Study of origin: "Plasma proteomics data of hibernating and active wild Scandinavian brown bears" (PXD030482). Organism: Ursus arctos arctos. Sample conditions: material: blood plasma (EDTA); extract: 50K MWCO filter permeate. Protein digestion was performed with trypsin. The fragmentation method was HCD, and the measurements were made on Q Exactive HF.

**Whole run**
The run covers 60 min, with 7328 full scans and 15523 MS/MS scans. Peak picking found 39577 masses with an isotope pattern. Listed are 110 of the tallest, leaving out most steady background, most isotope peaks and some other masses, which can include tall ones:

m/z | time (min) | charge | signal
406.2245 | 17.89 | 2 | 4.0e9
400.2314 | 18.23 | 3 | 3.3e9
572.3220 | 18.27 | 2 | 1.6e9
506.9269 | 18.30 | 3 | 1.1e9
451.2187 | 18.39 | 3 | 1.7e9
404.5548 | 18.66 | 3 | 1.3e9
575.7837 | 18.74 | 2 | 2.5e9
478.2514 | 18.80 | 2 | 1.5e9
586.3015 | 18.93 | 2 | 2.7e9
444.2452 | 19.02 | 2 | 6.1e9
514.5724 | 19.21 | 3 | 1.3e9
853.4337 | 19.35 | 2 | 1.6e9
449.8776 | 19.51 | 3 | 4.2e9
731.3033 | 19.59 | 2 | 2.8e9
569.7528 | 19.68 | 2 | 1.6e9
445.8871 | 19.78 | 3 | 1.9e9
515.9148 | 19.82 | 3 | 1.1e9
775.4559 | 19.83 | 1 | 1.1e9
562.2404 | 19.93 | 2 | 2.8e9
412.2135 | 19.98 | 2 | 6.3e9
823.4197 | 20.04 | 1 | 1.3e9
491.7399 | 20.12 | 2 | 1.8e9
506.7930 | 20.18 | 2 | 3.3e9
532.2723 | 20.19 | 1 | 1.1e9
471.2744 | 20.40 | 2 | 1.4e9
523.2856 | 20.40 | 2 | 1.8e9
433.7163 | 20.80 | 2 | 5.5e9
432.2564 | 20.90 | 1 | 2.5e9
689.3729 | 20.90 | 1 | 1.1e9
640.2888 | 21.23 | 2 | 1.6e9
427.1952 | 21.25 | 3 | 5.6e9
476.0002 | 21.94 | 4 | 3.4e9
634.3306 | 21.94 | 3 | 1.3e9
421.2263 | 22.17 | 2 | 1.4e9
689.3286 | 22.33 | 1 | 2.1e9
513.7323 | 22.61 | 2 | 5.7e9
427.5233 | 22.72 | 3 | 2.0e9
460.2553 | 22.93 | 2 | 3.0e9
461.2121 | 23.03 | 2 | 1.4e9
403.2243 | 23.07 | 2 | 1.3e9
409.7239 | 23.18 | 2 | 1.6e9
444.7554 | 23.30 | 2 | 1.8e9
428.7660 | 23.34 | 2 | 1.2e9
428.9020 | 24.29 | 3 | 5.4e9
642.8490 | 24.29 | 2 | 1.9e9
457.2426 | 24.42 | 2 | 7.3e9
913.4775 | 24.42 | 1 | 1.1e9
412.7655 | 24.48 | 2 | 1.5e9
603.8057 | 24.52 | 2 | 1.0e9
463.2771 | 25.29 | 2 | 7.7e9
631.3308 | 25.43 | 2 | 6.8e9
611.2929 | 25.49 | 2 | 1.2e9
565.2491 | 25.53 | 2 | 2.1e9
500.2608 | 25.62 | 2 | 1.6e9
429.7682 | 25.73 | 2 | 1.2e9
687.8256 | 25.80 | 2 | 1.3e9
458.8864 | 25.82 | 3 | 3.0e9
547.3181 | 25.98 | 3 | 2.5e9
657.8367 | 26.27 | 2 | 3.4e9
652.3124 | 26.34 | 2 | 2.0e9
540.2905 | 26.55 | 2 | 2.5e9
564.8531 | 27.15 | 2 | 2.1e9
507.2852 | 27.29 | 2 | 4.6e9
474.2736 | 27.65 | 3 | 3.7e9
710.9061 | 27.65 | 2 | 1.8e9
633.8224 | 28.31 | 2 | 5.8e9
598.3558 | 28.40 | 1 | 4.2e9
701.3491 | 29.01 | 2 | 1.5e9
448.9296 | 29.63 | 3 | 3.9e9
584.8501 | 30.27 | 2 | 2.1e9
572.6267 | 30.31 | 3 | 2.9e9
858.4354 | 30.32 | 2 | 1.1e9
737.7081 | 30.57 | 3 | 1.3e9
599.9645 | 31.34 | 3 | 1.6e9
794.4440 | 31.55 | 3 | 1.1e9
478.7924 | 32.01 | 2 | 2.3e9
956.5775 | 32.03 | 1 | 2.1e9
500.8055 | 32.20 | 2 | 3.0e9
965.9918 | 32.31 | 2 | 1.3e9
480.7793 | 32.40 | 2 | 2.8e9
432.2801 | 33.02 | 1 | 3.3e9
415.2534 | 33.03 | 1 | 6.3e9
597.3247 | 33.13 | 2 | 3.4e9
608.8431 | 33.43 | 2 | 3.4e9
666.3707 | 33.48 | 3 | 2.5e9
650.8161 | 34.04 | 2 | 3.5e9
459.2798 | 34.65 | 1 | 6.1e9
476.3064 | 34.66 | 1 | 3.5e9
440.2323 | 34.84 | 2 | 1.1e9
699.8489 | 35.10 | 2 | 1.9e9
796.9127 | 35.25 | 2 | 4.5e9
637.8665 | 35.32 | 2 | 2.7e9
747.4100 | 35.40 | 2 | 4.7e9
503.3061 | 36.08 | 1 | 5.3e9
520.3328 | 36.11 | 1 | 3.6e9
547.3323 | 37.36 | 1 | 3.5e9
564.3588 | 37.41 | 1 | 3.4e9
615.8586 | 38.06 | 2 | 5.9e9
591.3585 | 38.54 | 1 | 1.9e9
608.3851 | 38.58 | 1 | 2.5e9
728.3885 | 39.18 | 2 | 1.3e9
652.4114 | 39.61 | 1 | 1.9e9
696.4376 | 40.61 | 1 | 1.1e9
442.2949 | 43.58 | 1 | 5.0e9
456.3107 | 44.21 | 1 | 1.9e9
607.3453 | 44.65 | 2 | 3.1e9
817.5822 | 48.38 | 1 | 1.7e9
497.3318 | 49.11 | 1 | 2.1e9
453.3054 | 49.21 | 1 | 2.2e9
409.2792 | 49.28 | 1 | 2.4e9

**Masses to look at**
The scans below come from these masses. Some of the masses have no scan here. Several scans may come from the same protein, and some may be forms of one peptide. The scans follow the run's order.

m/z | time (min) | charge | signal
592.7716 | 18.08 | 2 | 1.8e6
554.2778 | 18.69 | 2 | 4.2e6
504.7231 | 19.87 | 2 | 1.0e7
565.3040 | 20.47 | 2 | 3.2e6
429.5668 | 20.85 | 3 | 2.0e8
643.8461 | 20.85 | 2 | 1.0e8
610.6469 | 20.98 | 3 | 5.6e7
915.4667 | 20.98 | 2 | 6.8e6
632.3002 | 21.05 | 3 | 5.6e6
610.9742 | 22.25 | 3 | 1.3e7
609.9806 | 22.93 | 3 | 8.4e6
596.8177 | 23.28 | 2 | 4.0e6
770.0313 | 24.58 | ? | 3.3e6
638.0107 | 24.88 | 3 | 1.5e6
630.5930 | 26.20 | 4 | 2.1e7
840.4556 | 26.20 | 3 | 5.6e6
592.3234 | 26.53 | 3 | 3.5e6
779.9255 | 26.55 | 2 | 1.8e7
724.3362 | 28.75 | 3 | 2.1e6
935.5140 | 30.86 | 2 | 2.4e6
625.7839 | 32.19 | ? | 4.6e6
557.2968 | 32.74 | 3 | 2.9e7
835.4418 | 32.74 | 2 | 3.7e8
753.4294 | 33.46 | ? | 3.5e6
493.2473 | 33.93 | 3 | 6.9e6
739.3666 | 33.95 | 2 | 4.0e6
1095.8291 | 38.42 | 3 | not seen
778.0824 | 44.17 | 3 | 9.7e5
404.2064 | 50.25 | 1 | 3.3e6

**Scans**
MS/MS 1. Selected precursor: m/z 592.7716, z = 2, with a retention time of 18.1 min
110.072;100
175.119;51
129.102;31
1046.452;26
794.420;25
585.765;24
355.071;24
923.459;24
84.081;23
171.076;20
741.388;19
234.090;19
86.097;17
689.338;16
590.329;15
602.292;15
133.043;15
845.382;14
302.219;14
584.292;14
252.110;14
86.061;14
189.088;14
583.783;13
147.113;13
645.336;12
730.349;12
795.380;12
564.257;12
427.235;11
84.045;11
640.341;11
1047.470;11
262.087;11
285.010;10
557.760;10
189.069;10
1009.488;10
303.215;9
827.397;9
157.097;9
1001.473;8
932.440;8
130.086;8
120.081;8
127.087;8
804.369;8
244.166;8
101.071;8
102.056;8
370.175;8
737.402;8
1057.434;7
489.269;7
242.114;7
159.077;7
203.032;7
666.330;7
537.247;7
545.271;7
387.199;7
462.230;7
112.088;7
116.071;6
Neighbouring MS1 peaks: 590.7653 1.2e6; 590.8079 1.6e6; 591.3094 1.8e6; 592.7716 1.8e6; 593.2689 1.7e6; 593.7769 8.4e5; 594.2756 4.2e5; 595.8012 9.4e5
Assignments: 84.045 [E-H2O immonium], 84.081 [K-NH3 immonium], 102.056 [E immonium], 112.088 [R-NH3 immonium], 120.081 [F immonium], 129.102 [y1-H2O], 130.086 [y1-NH3], 133.043 [a1], 147.113 [y1], 234.090 [a2], 262.087 [b2], 303.215 [y2], 462.230 [y8²⁺], 489.269 [y4], 590.329 [y5], 737.402 [y6], 794.420 [y7], 923.459 [y8]
Peptide call: C(cam)TEGFTADRK
Posterior probability: 0.99
Source protein: Vitronectin (VTN, A0A384CFD0, Ursus maritimus)

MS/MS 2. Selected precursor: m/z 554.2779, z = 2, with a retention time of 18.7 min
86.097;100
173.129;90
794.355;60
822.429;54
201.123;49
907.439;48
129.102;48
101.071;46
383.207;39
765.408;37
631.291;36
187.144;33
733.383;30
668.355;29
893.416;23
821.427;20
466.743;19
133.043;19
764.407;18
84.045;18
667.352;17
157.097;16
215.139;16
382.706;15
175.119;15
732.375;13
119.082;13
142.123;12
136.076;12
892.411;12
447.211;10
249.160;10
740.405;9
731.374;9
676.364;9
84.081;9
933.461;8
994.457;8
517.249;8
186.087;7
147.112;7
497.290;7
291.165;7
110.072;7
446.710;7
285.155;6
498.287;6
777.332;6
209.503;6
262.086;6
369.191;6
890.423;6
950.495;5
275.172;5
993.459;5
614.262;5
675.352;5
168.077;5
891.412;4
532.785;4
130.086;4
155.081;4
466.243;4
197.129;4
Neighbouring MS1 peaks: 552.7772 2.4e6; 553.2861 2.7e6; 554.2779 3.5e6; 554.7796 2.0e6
Assignments: 86.097 [L/I immonium], 136.076 [Y immonium], 173.129 [a2], 175.119 [y1], 201.123 [b2], 517.249 [y4], 614.262 [y5-NH3], 631.291 [y5], 777.332 [y6-NH3], 794.355 [y6], 907.439 [y7]
Peptide call: TVIYNNNNR
Posterior probability: 0.90
Source protein: Ig-like domain-containing protein (A0A452TR36, Ursus maritimus)

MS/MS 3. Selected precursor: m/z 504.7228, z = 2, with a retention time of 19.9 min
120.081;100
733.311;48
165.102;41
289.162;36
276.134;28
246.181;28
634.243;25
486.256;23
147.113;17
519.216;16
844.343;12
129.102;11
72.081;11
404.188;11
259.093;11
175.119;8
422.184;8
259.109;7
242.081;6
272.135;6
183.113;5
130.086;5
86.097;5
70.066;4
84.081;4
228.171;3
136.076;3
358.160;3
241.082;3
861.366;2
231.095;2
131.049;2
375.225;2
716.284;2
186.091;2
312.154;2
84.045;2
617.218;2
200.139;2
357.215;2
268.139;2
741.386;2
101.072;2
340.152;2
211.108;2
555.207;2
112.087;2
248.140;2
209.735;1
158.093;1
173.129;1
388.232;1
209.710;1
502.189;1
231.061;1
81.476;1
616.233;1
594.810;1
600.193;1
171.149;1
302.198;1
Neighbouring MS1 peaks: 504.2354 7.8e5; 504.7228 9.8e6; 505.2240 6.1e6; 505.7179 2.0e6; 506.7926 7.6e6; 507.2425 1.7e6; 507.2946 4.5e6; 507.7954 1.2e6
Assignments: 72.081 [V immonium], 84.045 [Q-NH3 immonium], 101.072 [Q immonium], 112.087 [R-NH3 immonium], 120.081 [F immonium], 158.093 [y1-NH3], 175.119 [y1], 231.061 [internal DD], 248.140 [a2], 259.109 [b2-NH3], 272.135 [y2-NH3], 276.134 [b2], 289.162 [y2], 404.188 [y3], 422.184 [y7-H2O²⁺], 502.189 [y4-NH3], 519.216 [y4], 616.233 [y5-H2O], 617.218 [y5-NH3], 634.243 [y5], 716.284 [y6-NH3], 733.311 [y6], 844.343 [y7-NH3], 861.366 [y7]
Peptide call: FQVDDDNR
Posterior probability: 0.99
Source protein: Alpha-2-macroglobulin (LOC103669158, A0A384CLK6, Ursus maritimus)

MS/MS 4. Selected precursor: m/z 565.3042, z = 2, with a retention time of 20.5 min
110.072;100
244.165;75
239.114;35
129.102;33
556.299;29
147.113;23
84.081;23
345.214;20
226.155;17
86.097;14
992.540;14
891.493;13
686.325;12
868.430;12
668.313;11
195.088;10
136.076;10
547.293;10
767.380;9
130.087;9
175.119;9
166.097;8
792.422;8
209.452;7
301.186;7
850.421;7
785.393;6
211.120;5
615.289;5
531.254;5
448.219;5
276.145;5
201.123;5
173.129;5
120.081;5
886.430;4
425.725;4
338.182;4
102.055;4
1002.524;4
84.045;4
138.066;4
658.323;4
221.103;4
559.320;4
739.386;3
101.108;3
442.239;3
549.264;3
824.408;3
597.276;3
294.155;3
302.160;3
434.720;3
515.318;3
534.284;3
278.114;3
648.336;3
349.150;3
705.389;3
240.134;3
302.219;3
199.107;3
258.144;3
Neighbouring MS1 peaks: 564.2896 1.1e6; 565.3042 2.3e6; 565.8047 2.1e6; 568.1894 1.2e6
Assignments: 84.081 [K-NH3 immonium], 101.108 [K immonium], 110.072 [H immonium], 129.102 [y1-H2O], 130.087 [y1-NH3], 147.113 [y1], 173.129 [internal TV-CO], 199.107 [internal TP], 201.123 [internal TV], 211.120 [a2], 221.103 [b2-H2O], 226.155 [y2-H2O], 239.114 [b2], 244.165 [y2], 278.114 [internal SW(kyn)], 338.182 [b3], 345.214 [y3], 349.150 [internal SW(kyn)A], 434.720 [b8-H2O²⁺], 448.219 [internal VSW(kyn)A], 515.318 [y5], 556.299 [prec-H2O²⁺], 597.276 [b5-H2O], 615.289 [b5], 668.313 [b6-H2O], 686.325 [b6], 705.389 [y6], 767.380 [b7-H2O], 785.393 [b7], 792.422 [y7], 868.430 [b8-H2O], 891.493 [y8], 992.540 [y9]
Peptide call: HTVSW(kyn)AVTPK
Posterior probability: 0.90
Source protein: Alpha-2-macroglobulin (LOC103669158, A0A384CLK6, Ursus maritimus)

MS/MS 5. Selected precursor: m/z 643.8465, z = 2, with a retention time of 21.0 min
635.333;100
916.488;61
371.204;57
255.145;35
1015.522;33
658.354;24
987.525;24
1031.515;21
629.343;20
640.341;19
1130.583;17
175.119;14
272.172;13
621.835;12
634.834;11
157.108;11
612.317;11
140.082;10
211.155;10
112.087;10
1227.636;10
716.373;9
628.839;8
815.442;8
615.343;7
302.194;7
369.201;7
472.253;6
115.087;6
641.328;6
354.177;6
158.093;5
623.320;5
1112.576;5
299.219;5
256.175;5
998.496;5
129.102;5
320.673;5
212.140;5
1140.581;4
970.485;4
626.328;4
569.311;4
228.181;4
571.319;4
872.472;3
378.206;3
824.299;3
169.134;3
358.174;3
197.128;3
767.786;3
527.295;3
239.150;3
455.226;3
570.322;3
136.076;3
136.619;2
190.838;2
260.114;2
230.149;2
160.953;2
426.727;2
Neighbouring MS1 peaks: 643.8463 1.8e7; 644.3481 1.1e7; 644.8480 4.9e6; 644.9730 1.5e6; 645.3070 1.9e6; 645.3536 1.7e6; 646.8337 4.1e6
Assignments: 112.087 [R-NH3 immonium], 136.076 [Y immonium], 157.108 [y1-H2O], 158.093 [y1-NH3], 175.119 [y1], 228.181 [a2], 239.150 [b2-NH3], 255.145 [y2-NH3], 256.175 [b2], 272.172 [y2], 320.673 [b6-H2O²⁺], 354.177 [b3-NH3], 358.174 [internal PPY], 369.201 [b7-H2O²⁺], 371.204 [b3], 378.206 [b7²⁺], 426.727 [b8²⁺], 455.226 [b4-NH3], 472.253 [b4], 571.319 [b5], 612.317 [y5-NH3], 629.343 [y5], 635.333 [prec-NH3²⁺], 640.341 [b6-H2O], 641.328 [b6-NH3], 658.354 [b6], 716.373 [y6], 815.442 [y7], 916.488 [y8], 987.525 [a9], 998.496 [b9-NH3], 1015.522 [b9], 1031.515 [y9], 1112.576 [b10], 1130.583 [y10]
Peptide call: RVDTVSPPYPR
Posterior probability: 0.99
Source protein: Vitronectin (VTN, A0A384CFD0, Ursus maritimus)

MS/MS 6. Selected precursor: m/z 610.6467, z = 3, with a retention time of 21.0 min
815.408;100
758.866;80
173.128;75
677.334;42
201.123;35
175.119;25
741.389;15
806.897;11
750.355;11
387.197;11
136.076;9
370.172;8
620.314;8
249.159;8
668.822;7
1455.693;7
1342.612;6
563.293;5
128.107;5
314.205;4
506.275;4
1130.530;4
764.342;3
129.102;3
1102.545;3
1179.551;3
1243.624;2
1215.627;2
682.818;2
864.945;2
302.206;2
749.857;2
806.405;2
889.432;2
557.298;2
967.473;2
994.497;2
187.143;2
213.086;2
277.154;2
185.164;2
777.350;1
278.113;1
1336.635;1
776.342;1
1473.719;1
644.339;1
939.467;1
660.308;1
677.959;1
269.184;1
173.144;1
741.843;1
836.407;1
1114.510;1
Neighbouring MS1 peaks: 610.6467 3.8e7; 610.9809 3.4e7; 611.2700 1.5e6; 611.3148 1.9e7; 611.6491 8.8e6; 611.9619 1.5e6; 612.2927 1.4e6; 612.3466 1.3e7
Assignments: 136.076 [Y immonium], 173.128 [a2], 175.119 [y1], 201.123 [b2], 213.086 [internal PD], 249.159 [internal IY-CO], 277.154 [internal IY], 278.113 [internal YN], 314.205 [b3], 370.172 [y3-NH3], 387.197 [y3], 506.275 [y9²⁺], 557.298 [y5], 563.293 [y10²⁺], 620.314 [y11²⁺], 644.339 [y6], 668.822 [y12-NH3²⁺], 677.334 [y12²⁺], 741.389 [y7], 749.857 [y13-H2O²⁺], 750.355 [y13-NH3²⁺], 758.866 [y13²⁺], 806.405 [y14-H2O²⁺], 806.897 [y14-NH3²⁺], 815.408 [y14²⁺], 864.945 [y15²⁺], 994.497 [y9-NH3], 1336.635 [y12-NH3]
Peptide call: TVIYNNNNRPSGIPDR
Posterior probability: 0.99
Source protein: Ig-like domain-containing protein (A0A452TR36, Ursus maritimus)

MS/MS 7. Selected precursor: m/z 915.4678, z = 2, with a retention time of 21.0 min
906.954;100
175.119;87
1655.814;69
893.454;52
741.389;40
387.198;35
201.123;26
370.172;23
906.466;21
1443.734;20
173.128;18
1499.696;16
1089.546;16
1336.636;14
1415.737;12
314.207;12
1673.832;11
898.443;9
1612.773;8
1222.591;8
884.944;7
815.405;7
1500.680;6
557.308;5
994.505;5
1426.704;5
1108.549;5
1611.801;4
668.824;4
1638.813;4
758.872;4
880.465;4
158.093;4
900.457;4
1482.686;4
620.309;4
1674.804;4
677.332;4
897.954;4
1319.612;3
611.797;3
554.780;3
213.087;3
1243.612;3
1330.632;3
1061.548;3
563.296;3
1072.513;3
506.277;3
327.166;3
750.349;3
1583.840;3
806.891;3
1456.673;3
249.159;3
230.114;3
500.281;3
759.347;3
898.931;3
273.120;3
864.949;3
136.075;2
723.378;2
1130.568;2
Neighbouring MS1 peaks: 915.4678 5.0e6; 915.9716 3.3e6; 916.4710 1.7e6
The same neutral mass as scan 6, at another charge and at about the same time. The peaks in common include that scan's y7, y9²⁺, y10²⁺, y11²⁺, y12²⁺, y13²⁺, y14²⁺ and y15²⁺.
Assignments: 136.075 [Y immonium], 158.093 [y1-NH3], 173.128 [a2], 175.119 [y1], 201.123 [b2], 213.087 [internal PD], 273.120 [y2-NH3], 314.207 [b3], 370.172 [y3-NH3], 387.198 [y3], 500.281 [y4], 506.277 [y9²⁺], 554.780 [y10-NH3²⁺], 557.308 [y5], 563.296 [y10²⁺], 611.797 [y11-NH3²⁺], 620.309 [y11²⁺], 668.824 [y12-NH3²⁺], 677.332 [y12²⁺], 723.378 [y7-H2O], 741.389 [y7], 750.349 [y13-NH3²⁺], 758.872 [y13²⁺], 806.891 [y14-NH3²⁺], 815.405 [y14²⁺], 864.949 [y15²⁺], 880.465 [y8-NH3], 906.466 [prec-H2O²⁺], 906.954 [prec-NH3²⁺], 994.505 [y9-NH3], 1061.548 [a9], 1072.513 [b9-NH3], 1089.546 [b9], 1108.549 [y10-NH3], 1222.591 [y11-NH3], 1330.632 [b12], 1336.636 [y12-NH3], 1415.737 [a13], 1426.704 [b13-NH3], 1443.734 [b13], 1499.696 [y13-NH3], 1611.801 [y14-H2O], 1612.773 [y14-NH3], 1638.813 [b15-NH3], 1655.814 [b15]
Peptide call: TVIYNNNNRPSGIPDR
Posterior probability: 0.99
Source protein: Ig-like domain-containing protein (A0A452TR36, Ursus maritimus)

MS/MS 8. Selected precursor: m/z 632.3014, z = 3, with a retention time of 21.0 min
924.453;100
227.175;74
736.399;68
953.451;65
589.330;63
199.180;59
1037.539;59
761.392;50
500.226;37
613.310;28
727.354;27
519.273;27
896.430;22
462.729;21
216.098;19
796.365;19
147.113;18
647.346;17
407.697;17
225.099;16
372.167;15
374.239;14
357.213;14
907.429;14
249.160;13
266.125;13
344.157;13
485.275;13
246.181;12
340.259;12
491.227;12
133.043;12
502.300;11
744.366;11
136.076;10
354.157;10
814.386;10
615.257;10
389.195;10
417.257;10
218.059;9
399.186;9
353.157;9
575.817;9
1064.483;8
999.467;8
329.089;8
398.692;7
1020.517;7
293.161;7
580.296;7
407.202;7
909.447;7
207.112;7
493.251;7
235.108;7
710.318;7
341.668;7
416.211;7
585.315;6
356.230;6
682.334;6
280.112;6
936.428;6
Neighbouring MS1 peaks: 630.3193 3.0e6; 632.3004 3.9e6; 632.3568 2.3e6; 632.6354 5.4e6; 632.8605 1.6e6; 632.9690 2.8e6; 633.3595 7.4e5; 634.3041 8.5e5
Assignments: 133.043 [C(cam) immonium], 147.113 [y1], 207.112 [a2], 216.098 [internal SQ], 218.059 [internal GC(cam)], 225.099 [internal SH], 235.108 [b2], 246.181 [y2], 266.125 [internal HQ], 344.157 [internal SQQ], 353.157 [internal SHQ], 354.157 [b3-H2O], 356.230 [y3-H2O], 357.213 [y3-NH3], 372.167 [b3], 374.239 [y3], 398.692 [b7-H2O²⁺], 399.186 [b7-NH3²⁺], 407.697 [b7²⁺], 485.275 [y4-NH3], 491.227 [b9-H2O²⁺], 493.251 [internal HQLN], 500.226 [b4], 502.300 [y4], 585.315 [a5], 589.330 [y5], 613.310 [b5], 727.354 [b6], 736.399 [y6], 814.386 [b7], 896.430 [y7], 936.428 [y8-NH3], 953.451 [y8], 999.467 [b9], 1064.483 [y9-NH3]
Peptide call: FSHQLNSQGC(cam)FSQQVK
Posterior probability: 0.99
Source protein: Alpha-2-macroglobulin (LOC103669158, A0A384CLK6, Ursus maritimus)

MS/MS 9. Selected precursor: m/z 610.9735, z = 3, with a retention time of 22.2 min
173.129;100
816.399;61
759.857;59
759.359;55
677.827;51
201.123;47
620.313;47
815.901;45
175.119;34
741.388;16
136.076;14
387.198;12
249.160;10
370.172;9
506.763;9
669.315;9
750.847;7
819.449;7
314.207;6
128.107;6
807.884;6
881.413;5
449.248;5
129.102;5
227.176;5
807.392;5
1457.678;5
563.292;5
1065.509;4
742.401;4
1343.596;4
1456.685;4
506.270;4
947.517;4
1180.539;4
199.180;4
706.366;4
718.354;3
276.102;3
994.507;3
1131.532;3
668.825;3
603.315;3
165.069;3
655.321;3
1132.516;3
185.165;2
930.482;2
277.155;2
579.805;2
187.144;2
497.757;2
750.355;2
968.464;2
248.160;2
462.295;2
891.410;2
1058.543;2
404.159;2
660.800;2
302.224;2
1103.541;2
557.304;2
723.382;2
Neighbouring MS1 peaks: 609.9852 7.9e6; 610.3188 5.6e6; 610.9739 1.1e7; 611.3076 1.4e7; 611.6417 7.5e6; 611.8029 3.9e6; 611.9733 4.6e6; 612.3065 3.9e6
Against scan 7, the neutral mass is about 0.98 Da heavier. Recurring here: scan 7's b3, y1, y3, y5, y7, y9²⁺, y10²⁺ and y11²⁺. Moved by the same mass, divided by the ion's charge: scan 7's y12²⁺ to 677.827, y13²⁺ to 759.359, y14²⁺ to 815.901.
Assignments: 136.076 [Y immonium], 173.129 [a2], 175.119 [y1], 201.123 [b2], 249.160 [internal IY-CO], 277.155 [internal IY], 314.207 [b3], 370.172 [y3-NH3], 387.198 [y3], 449.248 [y8²⁺], 497.757 [y9-NH3²⁺], 506.270 [y9²⁺], 557.304 [y5], 563.292 [y10²⁺], 620.313 [y11²⁺], 668.825 [y12-H2O²⁺], 669.315 [y12-NH3²⁺], 677.827 [y12²⁺], 723.382 [y7-H2O], 741.388 [y7], 750.355 [y13-H2O²⁺], 750.847 [y13-NH3²⁺], 759.359 [y13²⁺], 759.857 [y13²⁺+i], 807.392 [y14-NH3²⁺], 815.901 [y14²⁺], 816.399 [y14²⁺+i], 994.507 [y9-NH3]
Peptide call: TVIYN(deam)NNNRPSGIPDR
Posterior probability: 0.98
Source protein: Ig-like domain-containing protein (A0A452TR36, Ursus maritimus)

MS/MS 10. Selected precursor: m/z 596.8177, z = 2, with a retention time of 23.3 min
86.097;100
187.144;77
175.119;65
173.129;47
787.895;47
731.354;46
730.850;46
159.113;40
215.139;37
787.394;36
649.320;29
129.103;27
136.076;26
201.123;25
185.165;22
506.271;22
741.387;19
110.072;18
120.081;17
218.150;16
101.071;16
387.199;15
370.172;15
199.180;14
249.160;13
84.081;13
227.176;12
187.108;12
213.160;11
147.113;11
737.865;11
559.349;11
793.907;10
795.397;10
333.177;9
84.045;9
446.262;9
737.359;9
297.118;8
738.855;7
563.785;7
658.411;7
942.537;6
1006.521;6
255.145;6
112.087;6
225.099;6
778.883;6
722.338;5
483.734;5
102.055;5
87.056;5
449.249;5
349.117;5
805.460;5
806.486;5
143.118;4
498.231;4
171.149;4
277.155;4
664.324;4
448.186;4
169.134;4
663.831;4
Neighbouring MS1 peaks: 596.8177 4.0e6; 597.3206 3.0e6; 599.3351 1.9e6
Assignments: 84.081 [K-NH3 immonium], 86.097 [L/I immonium], 87.056 [N immonium], 129.103 [y1-H2O], 147.113 [y1], 159.113 [a2], 187.108 [b2], 201.123 [y2-NH3], 218.150 [y2], 333.177 [y3], 349.117 [internal SNM(ox)], 370.172 [b4-H2O], 446.262 [y4], 448.186 [internal VSNM(ox)], 559.349 [y5], 658.411 [y6], 805.460 [y7], 1006.521 [y9]
Peptide call: SVSNM(ox)VIIDAK
Posterior probability: 0.99
Source protein: Alpha-2-macroglobulin (LOC103669158, A0A384CLK6, Ursus maritimus)

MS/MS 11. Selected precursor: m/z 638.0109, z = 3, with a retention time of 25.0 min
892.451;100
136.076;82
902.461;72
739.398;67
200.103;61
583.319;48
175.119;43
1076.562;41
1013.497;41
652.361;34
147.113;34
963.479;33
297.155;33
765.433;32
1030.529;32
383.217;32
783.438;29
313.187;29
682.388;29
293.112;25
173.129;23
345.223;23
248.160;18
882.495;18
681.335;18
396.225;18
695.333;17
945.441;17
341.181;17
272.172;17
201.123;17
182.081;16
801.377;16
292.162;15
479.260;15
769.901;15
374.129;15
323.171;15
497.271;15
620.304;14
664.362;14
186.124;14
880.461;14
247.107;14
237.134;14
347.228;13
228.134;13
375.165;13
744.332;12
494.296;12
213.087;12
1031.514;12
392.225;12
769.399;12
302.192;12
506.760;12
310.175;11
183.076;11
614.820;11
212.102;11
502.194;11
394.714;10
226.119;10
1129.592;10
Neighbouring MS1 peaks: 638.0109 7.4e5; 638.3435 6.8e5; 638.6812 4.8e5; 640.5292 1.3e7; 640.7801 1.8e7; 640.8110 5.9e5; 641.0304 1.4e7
Assignments: 136.076 [Y immonium], 147.113 [y1], 173.129 [internal VT-CO], 186.124 [internal GK], 200.103 [internal AQ], 201.123 [internal VT], 228.134 [b5²⁺], 248.160 [y2], 292.162 [b6²⁺], 297.155 [internal PAQ], 347.228 [y3], 383.217 [b8-H2O²⁺], 392.225 [b8²⁺], 396.225 [internal PAQV], 494.296 [y4], 497.271 [b10-NH3²⁺], 506.760 [y9-H2O²⁺], 583.319 [b6], 652.361 [y6], 682.388 [b7], 739.398 [y7], 765.433 [b8-H2O], 783.438 [b8], 882.495 [b9], 902.461 [y8], 1013.497 [y9-NH3], 1030.529 [y9], 1129.592 [y10]
Peptide call: TGKPAQVTVQYSGTFVTK
Posterior probability: 0.99
Source protein: Alpha-2-macroglobulin (LOC103669158, A0A384CLK6, Ursus maritimus)

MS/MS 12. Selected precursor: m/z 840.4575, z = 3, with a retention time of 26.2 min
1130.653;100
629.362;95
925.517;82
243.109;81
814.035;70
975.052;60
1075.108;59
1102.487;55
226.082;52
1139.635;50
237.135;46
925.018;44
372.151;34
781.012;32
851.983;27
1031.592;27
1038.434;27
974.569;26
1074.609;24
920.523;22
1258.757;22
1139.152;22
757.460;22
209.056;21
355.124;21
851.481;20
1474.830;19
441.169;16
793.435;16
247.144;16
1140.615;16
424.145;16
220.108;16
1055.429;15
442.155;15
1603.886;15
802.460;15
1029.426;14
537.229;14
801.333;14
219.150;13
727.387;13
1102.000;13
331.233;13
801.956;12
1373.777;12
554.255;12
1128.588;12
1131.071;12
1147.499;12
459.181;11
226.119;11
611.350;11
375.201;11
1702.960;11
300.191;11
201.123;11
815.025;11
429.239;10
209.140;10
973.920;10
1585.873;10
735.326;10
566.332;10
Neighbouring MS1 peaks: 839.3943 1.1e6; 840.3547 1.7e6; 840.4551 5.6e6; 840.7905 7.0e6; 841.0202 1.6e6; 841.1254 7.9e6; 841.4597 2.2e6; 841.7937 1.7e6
Assignments: 201.123 [internal SL], 219.150 [internal VF-CO], 226.082 [b2-NH3], 243.109 [b2], 247.144 [internal VF], 300.191 [internal SLV], 355.124 [b3-NH3], 372.151 [b3], 375.201 [internal FVQ], 441.169 [b4-H2O], 442.155 [b4-NH3], 459.181 [b4], 554.255 [b5-H2O], 611.350 [y6-H2O], 629.362 [y6], 757.460 [y7], 793.435 [y14-NH3²⁺], 801.956 [y14²⁺], 802.460 [y14²⁺+i], 851.481 [y15²⁺], 851.983 [y15²⁺+i], 920.523 [y8], 925.018 [y16²⁺], 925.517 [y16²⁺+i], 1074.609 [y19²⁺], 1075.108 [y19²⁺+i], 1128.588 [b10-H2O], 1130.653 [y10], 1258.757 [y11], 1373.777 [y12], 1474.830 [y13], 1585.873 [y14-NH3]
Peptide call: NQESLVFVQTDKPIYKPGQTVK
Posterior probability: 0.99
Source protein: Alpha-2-macroglobulin (LOC103669158, A0A384CLK6, Ursus maritimus)

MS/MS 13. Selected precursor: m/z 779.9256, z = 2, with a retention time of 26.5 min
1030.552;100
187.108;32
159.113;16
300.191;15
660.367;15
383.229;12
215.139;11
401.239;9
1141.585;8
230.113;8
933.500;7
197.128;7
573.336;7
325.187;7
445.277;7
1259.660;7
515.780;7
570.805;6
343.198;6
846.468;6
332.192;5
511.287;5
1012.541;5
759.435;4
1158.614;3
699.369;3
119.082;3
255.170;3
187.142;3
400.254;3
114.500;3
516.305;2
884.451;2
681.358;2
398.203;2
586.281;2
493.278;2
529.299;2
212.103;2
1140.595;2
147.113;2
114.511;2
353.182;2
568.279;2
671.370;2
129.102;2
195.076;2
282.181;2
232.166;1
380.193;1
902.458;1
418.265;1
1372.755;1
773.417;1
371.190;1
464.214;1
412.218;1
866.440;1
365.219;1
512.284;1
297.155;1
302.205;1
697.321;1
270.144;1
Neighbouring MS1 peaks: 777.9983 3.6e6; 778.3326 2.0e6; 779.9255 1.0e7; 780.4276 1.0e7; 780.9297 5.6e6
Assignments: 129.102 [y1-H2O], 147.113 [y1], 159.113 [a2], 187.108 [b2], 187.142 [internal LT-CO], 197.128 [internal LT-H2O], 212.103 [internal TQ-H2O], 215.139 [internal LT], 230.113 [internal TQ], 282.181 [b3-H2O], 300.191 [b3], 325.187 [internal LTQ-H2O], 332.192 [y3], 343.198 [internal LTQ], 371.190 [internal PSSV], 383.229 [b4-H2O], 401.239 [b4], 445.277 [y4], 511.287 [b5-H2O], 515.780 [y11²⁺], 529.299 [b5], 570.805 [y12-H2O²⁺], 573.336 [y6], 660.367 [y7], 759.435 [y8], 846.468 [y9], 933.500 [y10], 1012.541 [y11-H2O], 1030.552 [y11], 1140.595 [y12-H2O], 1141.585 [y12-NH3], 1158.614 [y12], 1259.660 [y13], 1372.755 [y14]
Peptide call: SVLTQPSSVSGALGQK
Posterior probability: 0.99
Source protein: Ig-like domain-containing protein (A0A452TR36, Ursus maritimus)

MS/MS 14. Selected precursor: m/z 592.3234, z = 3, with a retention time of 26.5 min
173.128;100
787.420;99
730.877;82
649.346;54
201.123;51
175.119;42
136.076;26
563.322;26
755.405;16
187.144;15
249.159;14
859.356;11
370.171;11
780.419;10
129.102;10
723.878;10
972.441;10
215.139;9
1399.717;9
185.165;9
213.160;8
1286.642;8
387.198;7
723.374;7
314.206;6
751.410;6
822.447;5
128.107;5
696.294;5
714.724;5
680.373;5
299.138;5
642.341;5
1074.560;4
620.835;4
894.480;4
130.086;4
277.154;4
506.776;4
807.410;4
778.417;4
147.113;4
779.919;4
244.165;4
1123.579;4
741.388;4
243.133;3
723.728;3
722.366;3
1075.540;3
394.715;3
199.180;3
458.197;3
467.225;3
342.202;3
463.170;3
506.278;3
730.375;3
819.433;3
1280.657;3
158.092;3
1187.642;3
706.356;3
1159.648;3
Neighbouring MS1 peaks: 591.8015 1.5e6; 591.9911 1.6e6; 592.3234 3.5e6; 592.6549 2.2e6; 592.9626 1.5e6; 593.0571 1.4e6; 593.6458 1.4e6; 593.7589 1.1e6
Assignments: 136.076 [Y immonium], 158.092 [y1-NH3], 173.128 [a2], 175.119 [y1], 185.165 [internal VI-CO], 201.123 [b2], 213.160 [internal VI], 249.159 [internal IY-CO], 277.154 [internal IY], 314.206 [b3], 370.171 [y3-NH3], 387.198 [y3], 620.835 [y11²⁺], 649.346 [y12²⁺], 722.366 [y13-NH3²⁺], 730.877 [y13²⁺], 755.405 [y7], 778.417 [y14-H2O²⁺], 787.420 [y14²⁺], 894.480 [y8-NH3], 1280.657 [y12-NH3]
Peptide call: TVIYGNSKRPTGIPDR picked at isotope +1
Posterior probability: 0.90
Source protein: a variant or close relative of Ig-like domain-containing protein (A0A452TR36, Ursus maritimus)

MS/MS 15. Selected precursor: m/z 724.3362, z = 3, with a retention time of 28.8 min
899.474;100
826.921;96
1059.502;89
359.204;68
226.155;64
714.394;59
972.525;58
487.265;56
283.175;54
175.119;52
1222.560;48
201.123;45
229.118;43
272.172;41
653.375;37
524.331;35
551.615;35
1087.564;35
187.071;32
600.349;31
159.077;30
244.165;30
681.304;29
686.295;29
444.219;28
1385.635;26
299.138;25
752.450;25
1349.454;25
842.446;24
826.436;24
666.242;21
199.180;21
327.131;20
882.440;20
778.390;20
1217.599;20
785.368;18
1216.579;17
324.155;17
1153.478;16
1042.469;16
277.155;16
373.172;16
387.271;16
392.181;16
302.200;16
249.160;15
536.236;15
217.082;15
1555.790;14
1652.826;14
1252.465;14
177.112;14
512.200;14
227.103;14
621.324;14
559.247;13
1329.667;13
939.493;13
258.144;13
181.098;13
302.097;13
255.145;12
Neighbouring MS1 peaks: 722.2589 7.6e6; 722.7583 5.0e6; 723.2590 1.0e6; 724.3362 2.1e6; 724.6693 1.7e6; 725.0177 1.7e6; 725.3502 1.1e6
Assignments: 159.077 [internal AD-CO], 175.119 [y1], 187.071 [internal AD], 201.123 [a2], 229.118 [b2], 255.145 [y2-NH3], 272.172 [y2], 302.097 [internal ADD], 359.204 [y3], 487.265 [y4], 512.200 [b5-H2O], 600.349 [y5], 686.295 [b7], 714.394 [y6], 785.368 [b8], 842.446 [y7], 882.440 [y8-NH3], 899.474 [y8], 1042.469 [y9-NH3], 1059.502 [y9], 1222.560 [y10], 1385.635 [y11]
Peptide call: VEADDVGVYYC(cam)GQNLQSPR picked at isotope +1
Posterior probability: 0.99
Source protein: Ig-like domain-containing protein (A0A452TSE4, Ursus maritimus)

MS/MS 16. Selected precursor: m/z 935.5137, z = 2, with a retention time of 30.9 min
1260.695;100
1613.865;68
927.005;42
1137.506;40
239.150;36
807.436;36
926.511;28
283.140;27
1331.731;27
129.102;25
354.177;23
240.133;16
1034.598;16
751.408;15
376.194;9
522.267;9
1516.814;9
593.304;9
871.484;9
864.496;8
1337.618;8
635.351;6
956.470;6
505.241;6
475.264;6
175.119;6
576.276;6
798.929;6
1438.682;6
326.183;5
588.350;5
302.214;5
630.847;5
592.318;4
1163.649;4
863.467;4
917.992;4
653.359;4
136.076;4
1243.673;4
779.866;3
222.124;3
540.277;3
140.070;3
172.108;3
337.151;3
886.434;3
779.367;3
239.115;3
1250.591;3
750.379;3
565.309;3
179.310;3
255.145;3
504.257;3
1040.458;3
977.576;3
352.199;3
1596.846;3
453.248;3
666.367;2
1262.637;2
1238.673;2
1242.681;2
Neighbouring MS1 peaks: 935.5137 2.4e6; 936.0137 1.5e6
Assignments: 136.076 [Y immonium], 175.119 [y1], 239.150 [b2-H2O], 240.133 [b2-NH3], 283.140 [internal PGQ], 354.177 [internal PGQA], 376.194 [y3], 475.264 [y4], 522.267 [b5-NH3], 588.350 [y5], 592.318 [b6-H2O], 593.304 [b6-NH3], 630.847 [y11²⁺], 666.367 [y12²⁺], 751.408 [y6], 798.929 [y15-NH3²⁺], 807.436 [y15²⁺], 864.496 [y7], 871.484 [y16²⁺], 926.511 [prec-H2O²⁺], 927.005 [prec-NH3²⁺], 977.576 [y8], 1034.598 [y9], 1163.649 [y10], 1242.681 [y11-H2O], 1243.673 [y11-NH3], 1260.695 [y11], 1331.731 [y12], 1516.814 [y14], 1596.846 [y15-NH3], 1613.865 [y15]
Peptide call: QKPGQAPEGLIYLVSNR
Posterior probability: 0.99
Source protein: Ig-like domain-containing protein (A0A452TSE4, Ursus maritimus)

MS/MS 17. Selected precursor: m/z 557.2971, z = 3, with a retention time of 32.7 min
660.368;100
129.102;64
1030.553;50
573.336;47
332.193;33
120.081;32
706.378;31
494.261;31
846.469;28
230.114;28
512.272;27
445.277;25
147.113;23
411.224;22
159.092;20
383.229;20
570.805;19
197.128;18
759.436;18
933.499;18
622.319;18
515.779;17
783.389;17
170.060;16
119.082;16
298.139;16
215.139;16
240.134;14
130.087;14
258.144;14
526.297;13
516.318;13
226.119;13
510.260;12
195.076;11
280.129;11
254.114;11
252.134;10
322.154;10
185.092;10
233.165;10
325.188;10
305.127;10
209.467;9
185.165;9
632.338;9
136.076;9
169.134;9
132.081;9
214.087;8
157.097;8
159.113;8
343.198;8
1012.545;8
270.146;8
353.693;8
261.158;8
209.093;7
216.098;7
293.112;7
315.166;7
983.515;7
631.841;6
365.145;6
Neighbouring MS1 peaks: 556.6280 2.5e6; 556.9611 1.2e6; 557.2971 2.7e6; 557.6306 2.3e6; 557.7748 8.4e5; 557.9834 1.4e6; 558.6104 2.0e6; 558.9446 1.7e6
Relative to scan 13, this peptide measures about 111.03 Da heavier. Shared peaks include scan 13's y4, y6, y7, y8, y9, y10, y11 and y11²⁺. Moved by the same mass: scan 13's b2 to 298.139 (b3 here), b3 to 411.224 (b4 here), b4 to 512.272 (b5 here).
Assignments: 129.102 [y1-H2O], 130.087 [y1-NH3], 147.113 [y1], 157.097 [internal PS-CO], 185.092 [internal PS], 197.128 [internal LT-H2O], 215.139 [internal LT], 216.098 [internal SGA], 226.119 [internal QP], 230.114 [internal TQ], 258.144 [y2-NH3], 270.146 [a3], 280.129 [b3-H2O], 298.139 [b3], 315.166 [y3-NH3], 325.188 [internal LTQ-H2O], 332.193 [y3], 343.198 [internal LTQ], 383.229 [a4], 411.224 [b4], 445.277 [y4], 494.261 [b5-H2O], 512.272 [b5], 515.779 [y11²⁺], 516.318 [y5], 570.805 [y12-H2O²⁺], 573.336 [y6], 622.319 [b6-H2O], 660.368 [y7], 759.436 [y8], 846.469 [y9], 933.499 [y10], 1012.545 [y11-H2O], 1030.553 [y11]
Peptide call: (pyro)-QSVLTQPSSVSGALGQK
Posterior probability: 0.99
Source protein: Ig-like domain-containing protein (A0A452TR36, Ursus maritimus)

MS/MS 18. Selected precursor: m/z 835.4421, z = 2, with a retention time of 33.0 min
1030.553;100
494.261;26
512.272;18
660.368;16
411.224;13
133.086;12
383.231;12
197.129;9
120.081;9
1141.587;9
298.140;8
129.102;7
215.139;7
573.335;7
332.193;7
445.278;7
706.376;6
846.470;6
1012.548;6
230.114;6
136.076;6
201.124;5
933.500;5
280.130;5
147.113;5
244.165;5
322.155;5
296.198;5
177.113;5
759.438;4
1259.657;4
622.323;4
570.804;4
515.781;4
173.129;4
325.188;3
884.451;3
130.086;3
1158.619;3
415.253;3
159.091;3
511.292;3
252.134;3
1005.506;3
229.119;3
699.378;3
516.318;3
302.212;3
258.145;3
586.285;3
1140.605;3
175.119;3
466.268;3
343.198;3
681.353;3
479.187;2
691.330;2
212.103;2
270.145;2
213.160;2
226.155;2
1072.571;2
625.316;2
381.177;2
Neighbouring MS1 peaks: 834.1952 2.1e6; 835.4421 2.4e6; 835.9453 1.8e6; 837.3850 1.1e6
The same neutral mass as scan 17, in a different charge state and at about the same time. The peaks in common include scan 17's y5, y6, y7, y8, y9, y10, y11 and y11²⁺.
Assignments: 129.102 [y1-H2O], 130.086 [y1-NH3], 147.113 [y1], 197.129 [internal LT-H2O], 212.103 [internal TQ-H2O], 213.160 [internal VL], 215.139 [internal LT], 230.114 [internal TQ], 258.145 [y2-NH3], 270.145 [a3], 280.130 [b3-H2O], 298.140 [b3], 325.188 [internal LTQ-H2O], 332.193 [y3], 343.198 [internal LTQ], 383.231 [a4], 411.224 [b4], 445.278 [y4], 494.261 [b5-H2O], 512.272 [b5], 515.781 [y11²⁺], 516.318 [y5], 570.804 [y12-H2O²⁺], 573.335 [y6], 622.323 [b6-H2O], 660.368 [y7], 759.438 [y8], 846.470 [y9], 933.500 [y10], 1012.548 [y11-H2O], 1030.553 [y11], 1140.605 [y12-H2O], 1141.587 [y12-NH3], 1158.619 [y12], 1259.657 [y13]
Peptide call: (pyro)-QSVLTQPSSVSGALGQK
Posterior probability: 0.99
Source protein: Ig-like domain-containing protein (A0A452TR36, Ursus maritimus)

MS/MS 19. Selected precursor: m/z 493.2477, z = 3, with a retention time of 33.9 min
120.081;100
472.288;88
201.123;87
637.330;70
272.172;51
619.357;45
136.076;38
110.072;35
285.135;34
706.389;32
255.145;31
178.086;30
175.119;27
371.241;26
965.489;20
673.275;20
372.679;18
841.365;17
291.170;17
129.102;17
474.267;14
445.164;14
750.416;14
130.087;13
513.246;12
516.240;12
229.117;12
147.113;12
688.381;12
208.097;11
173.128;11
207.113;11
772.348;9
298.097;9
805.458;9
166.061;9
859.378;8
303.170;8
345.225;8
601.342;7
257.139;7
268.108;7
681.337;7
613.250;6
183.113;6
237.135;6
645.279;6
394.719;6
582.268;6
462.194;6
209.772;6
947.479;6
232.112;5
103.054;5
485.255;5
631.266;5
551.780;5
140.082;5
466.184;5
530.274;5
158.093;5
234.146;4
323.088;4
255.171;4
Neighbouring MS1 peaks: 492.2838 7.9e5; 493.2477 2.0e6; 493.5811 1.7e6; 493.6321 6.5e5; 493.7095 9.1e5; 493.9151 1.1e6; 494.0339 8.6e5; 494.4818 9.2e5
Assignments: 110.072 [H immonium], 120.081 [F immonium], 158.093 [y1-NH3], 175.119 [y1], 201.123 [a2], 229.117 [b2], 255.145 [y2-NH3], 257.139 [internal FH-CO], 272.172 [y2], 285.135 [internal FH], 298.097 [internal HC(cam)], 371.241 [y3], 394.719 [y7-NH3²⁺], 445.164 [internal FHC(cam)], 472.288 [y4], 485.255 [a4], 513.246 [b4], 551.780 [y9²⁺], 601.342 [y5-H2O], 619.357 [y5], 645.279 [a5], 673.275 [b5], 688.381 [y6-H2O], 706.389 [y6], 772.348 [b6], 805.458 [y7], 841.365 [b7-H2O], 859.378 [b7], 947.479 [y8-H2O], 965.489 [y8]
Peptide call: DLFHC(cam)VSFTVPR
Posterior probability: 0.99
Source protein: a variant or close relative of Alpha-2-macroglobulin (LOC103669158, A0A384CLK6, Ursus maritimus)

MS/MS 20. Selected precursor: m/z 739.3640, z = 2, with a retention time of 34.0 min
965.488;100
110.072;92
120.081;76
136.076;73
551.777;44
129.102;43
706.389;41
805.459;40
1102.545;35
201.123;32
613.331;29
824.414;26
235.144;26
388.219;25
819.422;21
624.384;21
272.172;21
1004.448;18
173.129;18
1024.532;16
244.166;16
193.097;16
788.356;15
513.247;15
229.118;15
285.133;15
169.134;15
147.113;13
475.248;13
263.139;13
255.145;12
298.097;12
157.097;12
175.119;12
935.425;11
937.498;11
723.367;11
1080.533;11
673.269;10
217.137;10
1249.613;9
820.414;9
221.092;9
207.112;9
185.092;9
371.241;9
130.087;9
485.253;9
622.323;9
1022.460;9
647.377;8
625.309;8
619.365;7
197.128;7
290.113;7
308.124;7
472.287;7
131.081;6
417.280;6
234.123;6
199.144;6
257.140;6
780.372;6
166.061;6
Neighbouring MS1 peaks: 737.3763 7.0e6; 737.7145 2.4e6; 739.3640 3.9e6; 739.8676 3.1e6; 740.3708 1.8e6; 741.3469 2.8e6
Same neutral mass as scan 19, at another charge and at about the same time. The peaks in common include that scan's y1, y2, y3, y4, y6, y7, y8 and y9²⁺.
Assignments: 110.072 [H immonium], 120.081 [F immonium], 169.134 [internal VP-CO], 175.119 [y1], 197.128 [internal VP], 201.123 [a2], 229.118 [b2], 255.145 [y2-NH3], 257.140 [internal FH-CO], 272.172 [y2], 285.133 [internal FH], 298.097 [internal HC(cam)], 371.241 [y3], 472.287 [y4], 485.253 [a4], 513.247 [b4], 551.777 [y9²⁺], 625.309 [y10²⁺], 673.269 [b5], 706.389 [y6], 805.459 [y7], 965.488 [y8], 1102.545 [y9], 1249.613 [y10]
Peptide call: DLFHC(cam)VSFTVPR
Posterior probability: 0.99
Source protein: a variant or close relative of Alpha-2-macroglobulin (LOC103669158, A0A384CLK6, Ursus maritimus)

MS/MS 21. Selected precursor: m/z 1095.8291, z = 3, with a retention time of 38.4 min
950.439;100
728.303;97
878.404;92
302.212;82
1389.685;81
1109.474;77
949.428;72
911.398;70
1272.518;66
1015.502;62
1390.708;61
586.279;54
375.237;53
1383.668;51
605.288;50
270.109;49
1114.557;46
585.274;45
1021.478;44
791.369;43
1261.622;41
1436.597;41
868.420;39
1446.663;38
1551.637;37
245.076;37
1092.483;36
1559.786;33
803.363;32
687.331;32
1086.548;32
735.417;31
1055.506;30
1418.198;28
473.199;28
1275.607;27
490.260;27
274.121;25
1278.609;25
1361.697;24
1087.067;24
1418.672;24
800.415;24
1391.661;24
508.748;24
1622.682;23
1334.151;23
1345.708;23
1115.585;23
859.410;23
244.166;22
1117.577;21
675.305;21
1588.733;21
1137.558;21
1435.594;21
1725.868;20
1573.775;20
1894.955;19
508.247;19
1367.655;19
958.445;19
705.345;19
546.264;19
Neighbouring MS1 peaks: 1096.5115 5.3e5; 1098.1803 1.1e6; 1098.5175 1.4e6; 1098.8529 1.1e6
Assignments: 375.237 [y3], 473.199 [b6-H2O], 490.260 [y4], 586.279 [b7-H2O], 605.288 [y5], 687.331 [b8-H2O], 705.345 [b8], 791.369 [y6], 800.415 [b9-H2O], 878.404 [y7], 949.428 [y8], 950.439 [y8+i], 1109.474 [y9], 1272.518 [y10], 1435.594 [y11], 1436.597 [y11+i]
Peptide call: SGSSATLTITGLQAEDEADYYC(cam)ASWDDSLR picked at isotope +3
Posterior probability: 0.90
Source protein: Ig-like domain-containing protein (A0A452TR36, Ursus maritimus)

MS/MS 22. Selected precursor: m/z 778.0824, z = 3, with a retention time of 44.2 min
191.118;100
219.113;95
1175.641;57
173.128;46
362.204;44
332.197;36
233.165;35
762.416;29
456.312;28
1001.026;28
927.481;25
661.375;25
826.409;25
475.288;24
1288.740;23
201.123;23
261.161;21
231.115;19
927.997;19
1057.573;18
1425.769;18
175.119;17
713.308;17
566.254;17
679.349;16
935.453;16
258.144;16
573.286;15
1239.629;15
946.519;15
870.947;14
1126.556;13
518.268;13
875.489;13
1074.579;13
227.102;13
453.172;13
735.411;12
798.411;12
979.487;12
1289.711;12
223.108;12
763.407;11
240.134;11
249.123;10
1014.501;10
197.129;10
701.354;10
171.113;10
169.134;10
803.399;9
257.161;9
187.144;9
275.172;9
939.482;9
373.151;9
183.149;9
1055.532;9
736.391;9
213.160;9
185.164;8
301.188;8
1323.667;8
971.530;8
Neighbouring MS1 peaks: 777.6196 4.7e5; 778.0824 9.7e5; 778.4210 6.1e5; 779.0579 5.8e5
Assignments: 173.128 [internal LS-CO], 191.118 [a2], 201.123 [internal LS], 219.113 [b2], 233.165 [internal FI-CO], 257.161 [y2-H2O], 258.144 [y2-NH3], 261.161 [internal FI], 275.172 [y2], 332.197 [b3], 362.204 [y3], 453.172 [internal DEAH], 475.288 [y4], 661.375 [y5], 762.416 [y6], 870.947 [y15²⁺], 875.489 [y7], 927.481 [y16²⁺], 946.519 [y8], 1001.026 [y17²⁺], 1057.573 [y18²⁺], 1074.579 [y9], 1175.641 [y10], 1288.740 [y11], 1425.769 [y12]
Peptide call: AFIFIDEAHITQALTWLSQK
Posterior probability: 0.99
Source protein: Alpha-2-macroglobulin (LOC103669158, A0A384CLK6, Ursus maritimus)

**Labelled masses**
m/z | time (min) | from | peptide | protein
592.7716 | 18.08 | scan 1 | C(cam)TEGFTADRK | VTN
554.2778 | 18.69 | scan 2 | TVIYNNNNR | Ig-like domain-containing protein (A0A452TR36)
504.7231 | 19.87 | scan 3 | FQVDDDNR | Alpha-2-macroglobulin (A0A384CLK6)
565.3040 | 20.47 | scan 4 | HTVSW(kyn)AVTPK | Alpha-2-macroglobulin (A0A384CLK6)
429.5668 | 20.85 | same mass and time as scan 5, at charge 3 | RVDTVSPPYPR | VTN
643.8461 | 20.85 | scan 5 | RVDTVSPPYPR | VTN
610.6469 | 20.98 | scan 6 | TVIYNNNNRPSGIPDR | Ig-like domain-containing protein (A0A452TR36)
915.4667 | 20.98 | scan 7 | TVIYNNNNRPSGIPDR | Ig-like domain-containing protein (A0A452TR36)
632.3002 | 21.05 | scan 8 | FSHQLNSQGC(cam)FSQQVK | Alpha-2-macroglobulin (A0A384CLK6)
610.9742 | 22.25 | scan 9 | TVIYN(deam)NNNRPSGIPDR | Ig-like domain-containing protein (A0A452TR36)
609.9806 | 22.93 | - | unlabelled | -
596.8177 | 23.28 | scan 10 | SVSNM(ox)VIIDAK | Alpha-2-macroglobulin (A0A384CLK6)
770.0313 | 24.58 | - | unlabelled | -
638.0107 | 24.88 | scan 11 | TGKPAQVTVQYSGTFVTK | Alpha-2-macroglobulin (A0A384CLK6)
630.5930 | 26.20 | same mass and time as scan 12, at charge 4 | NQESLVFVQTDKPIYKPGQTVK | Alpha-2-macroglobulin (A0A384CLK6)
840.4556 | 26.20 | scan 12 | NQESLVFVQTDKPIYKPGQTVK | Alpha-2-macroglobulin (A0A384CLK6)
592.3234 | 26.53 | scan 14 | TVIYGNSKRPTGIPDR picked at isotope +1 | a variant or close relative of Ig-like domain-containing protein (A0A452TR36)
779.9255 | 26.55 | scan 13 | SVLTQPSSVSGALGQK | Ig-like domain-containing protein (A0A452TR36)
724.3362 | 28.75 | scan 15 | VEADDVGVYYC(cam)GQNLQSPR picked at isotope +1 | Ig-like domain-containing protein (A0A452TSE4)
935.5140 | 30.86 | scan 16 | QKPGQAPEGLIYLVSNR | Ig-like domain-containing protein (A0A452TSE4)
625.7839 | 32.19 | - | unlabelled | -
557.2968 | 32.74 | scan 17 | (pyro)-QSVLTQPSSVSGALGQK | Ig-like domain-containing protein (A0A452TR36)
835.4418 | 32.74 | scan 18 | (pyro)-QSVLTQPSSVSGALGQK | Ig-like domain-containing protein (A0A452TR36)
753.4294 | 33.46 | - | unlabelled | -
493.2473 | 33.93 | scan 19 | DLFHC(cam)VSFTVPR | a variant or close relative of Alpha-2-macroglobulin (A0A384CLK6)
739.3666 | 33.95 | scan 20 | DLFHC(cam)VSFTVPR | a variant or close relative of Alpha-2-macroglobulin (A0A384CLK6)
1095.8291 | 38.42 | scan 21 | SGSSATLTITGLQAEDEADYYC(cam)ASWDDSLR picked at isotope +3 | Ig-like domain-containing protein (A0A452TR36)
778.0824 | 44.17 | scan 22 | AFIFIDEAHITQALTWLSQK | Alpha-2-macroglobulin (A0A384CLK6)
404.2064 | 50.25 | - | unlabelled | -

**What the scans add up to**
- Scans 1 and 5: 2 peptides of Vitronectin (VTN, A0A384CFD0, Ursus maritimus). These scans cover residues 28-37 and 445-455 of its 470 residues.
- Scans 2, 6, 7, 9, 13, 14, 17, 18 and 21: 6 peptides of Ig-like domain-containing protein (A0A452TR36, Ursus maritimus) or of its close relatives.
- Scans 3, 4, 8, 10, 11, 12, 19, 20 and 22: 8 peptides of Alpha-2-macroglobulin (LOC103669158, A0A384CLK6, Ursus maritimus) or of its close relatives.
- Scans 15 and 16: 2 peptides of Ig-like domain-containing protein (A0A452TSE4, Ursus maritimus). These scans cover residues 63-79 and 103-121 of its 151 residues.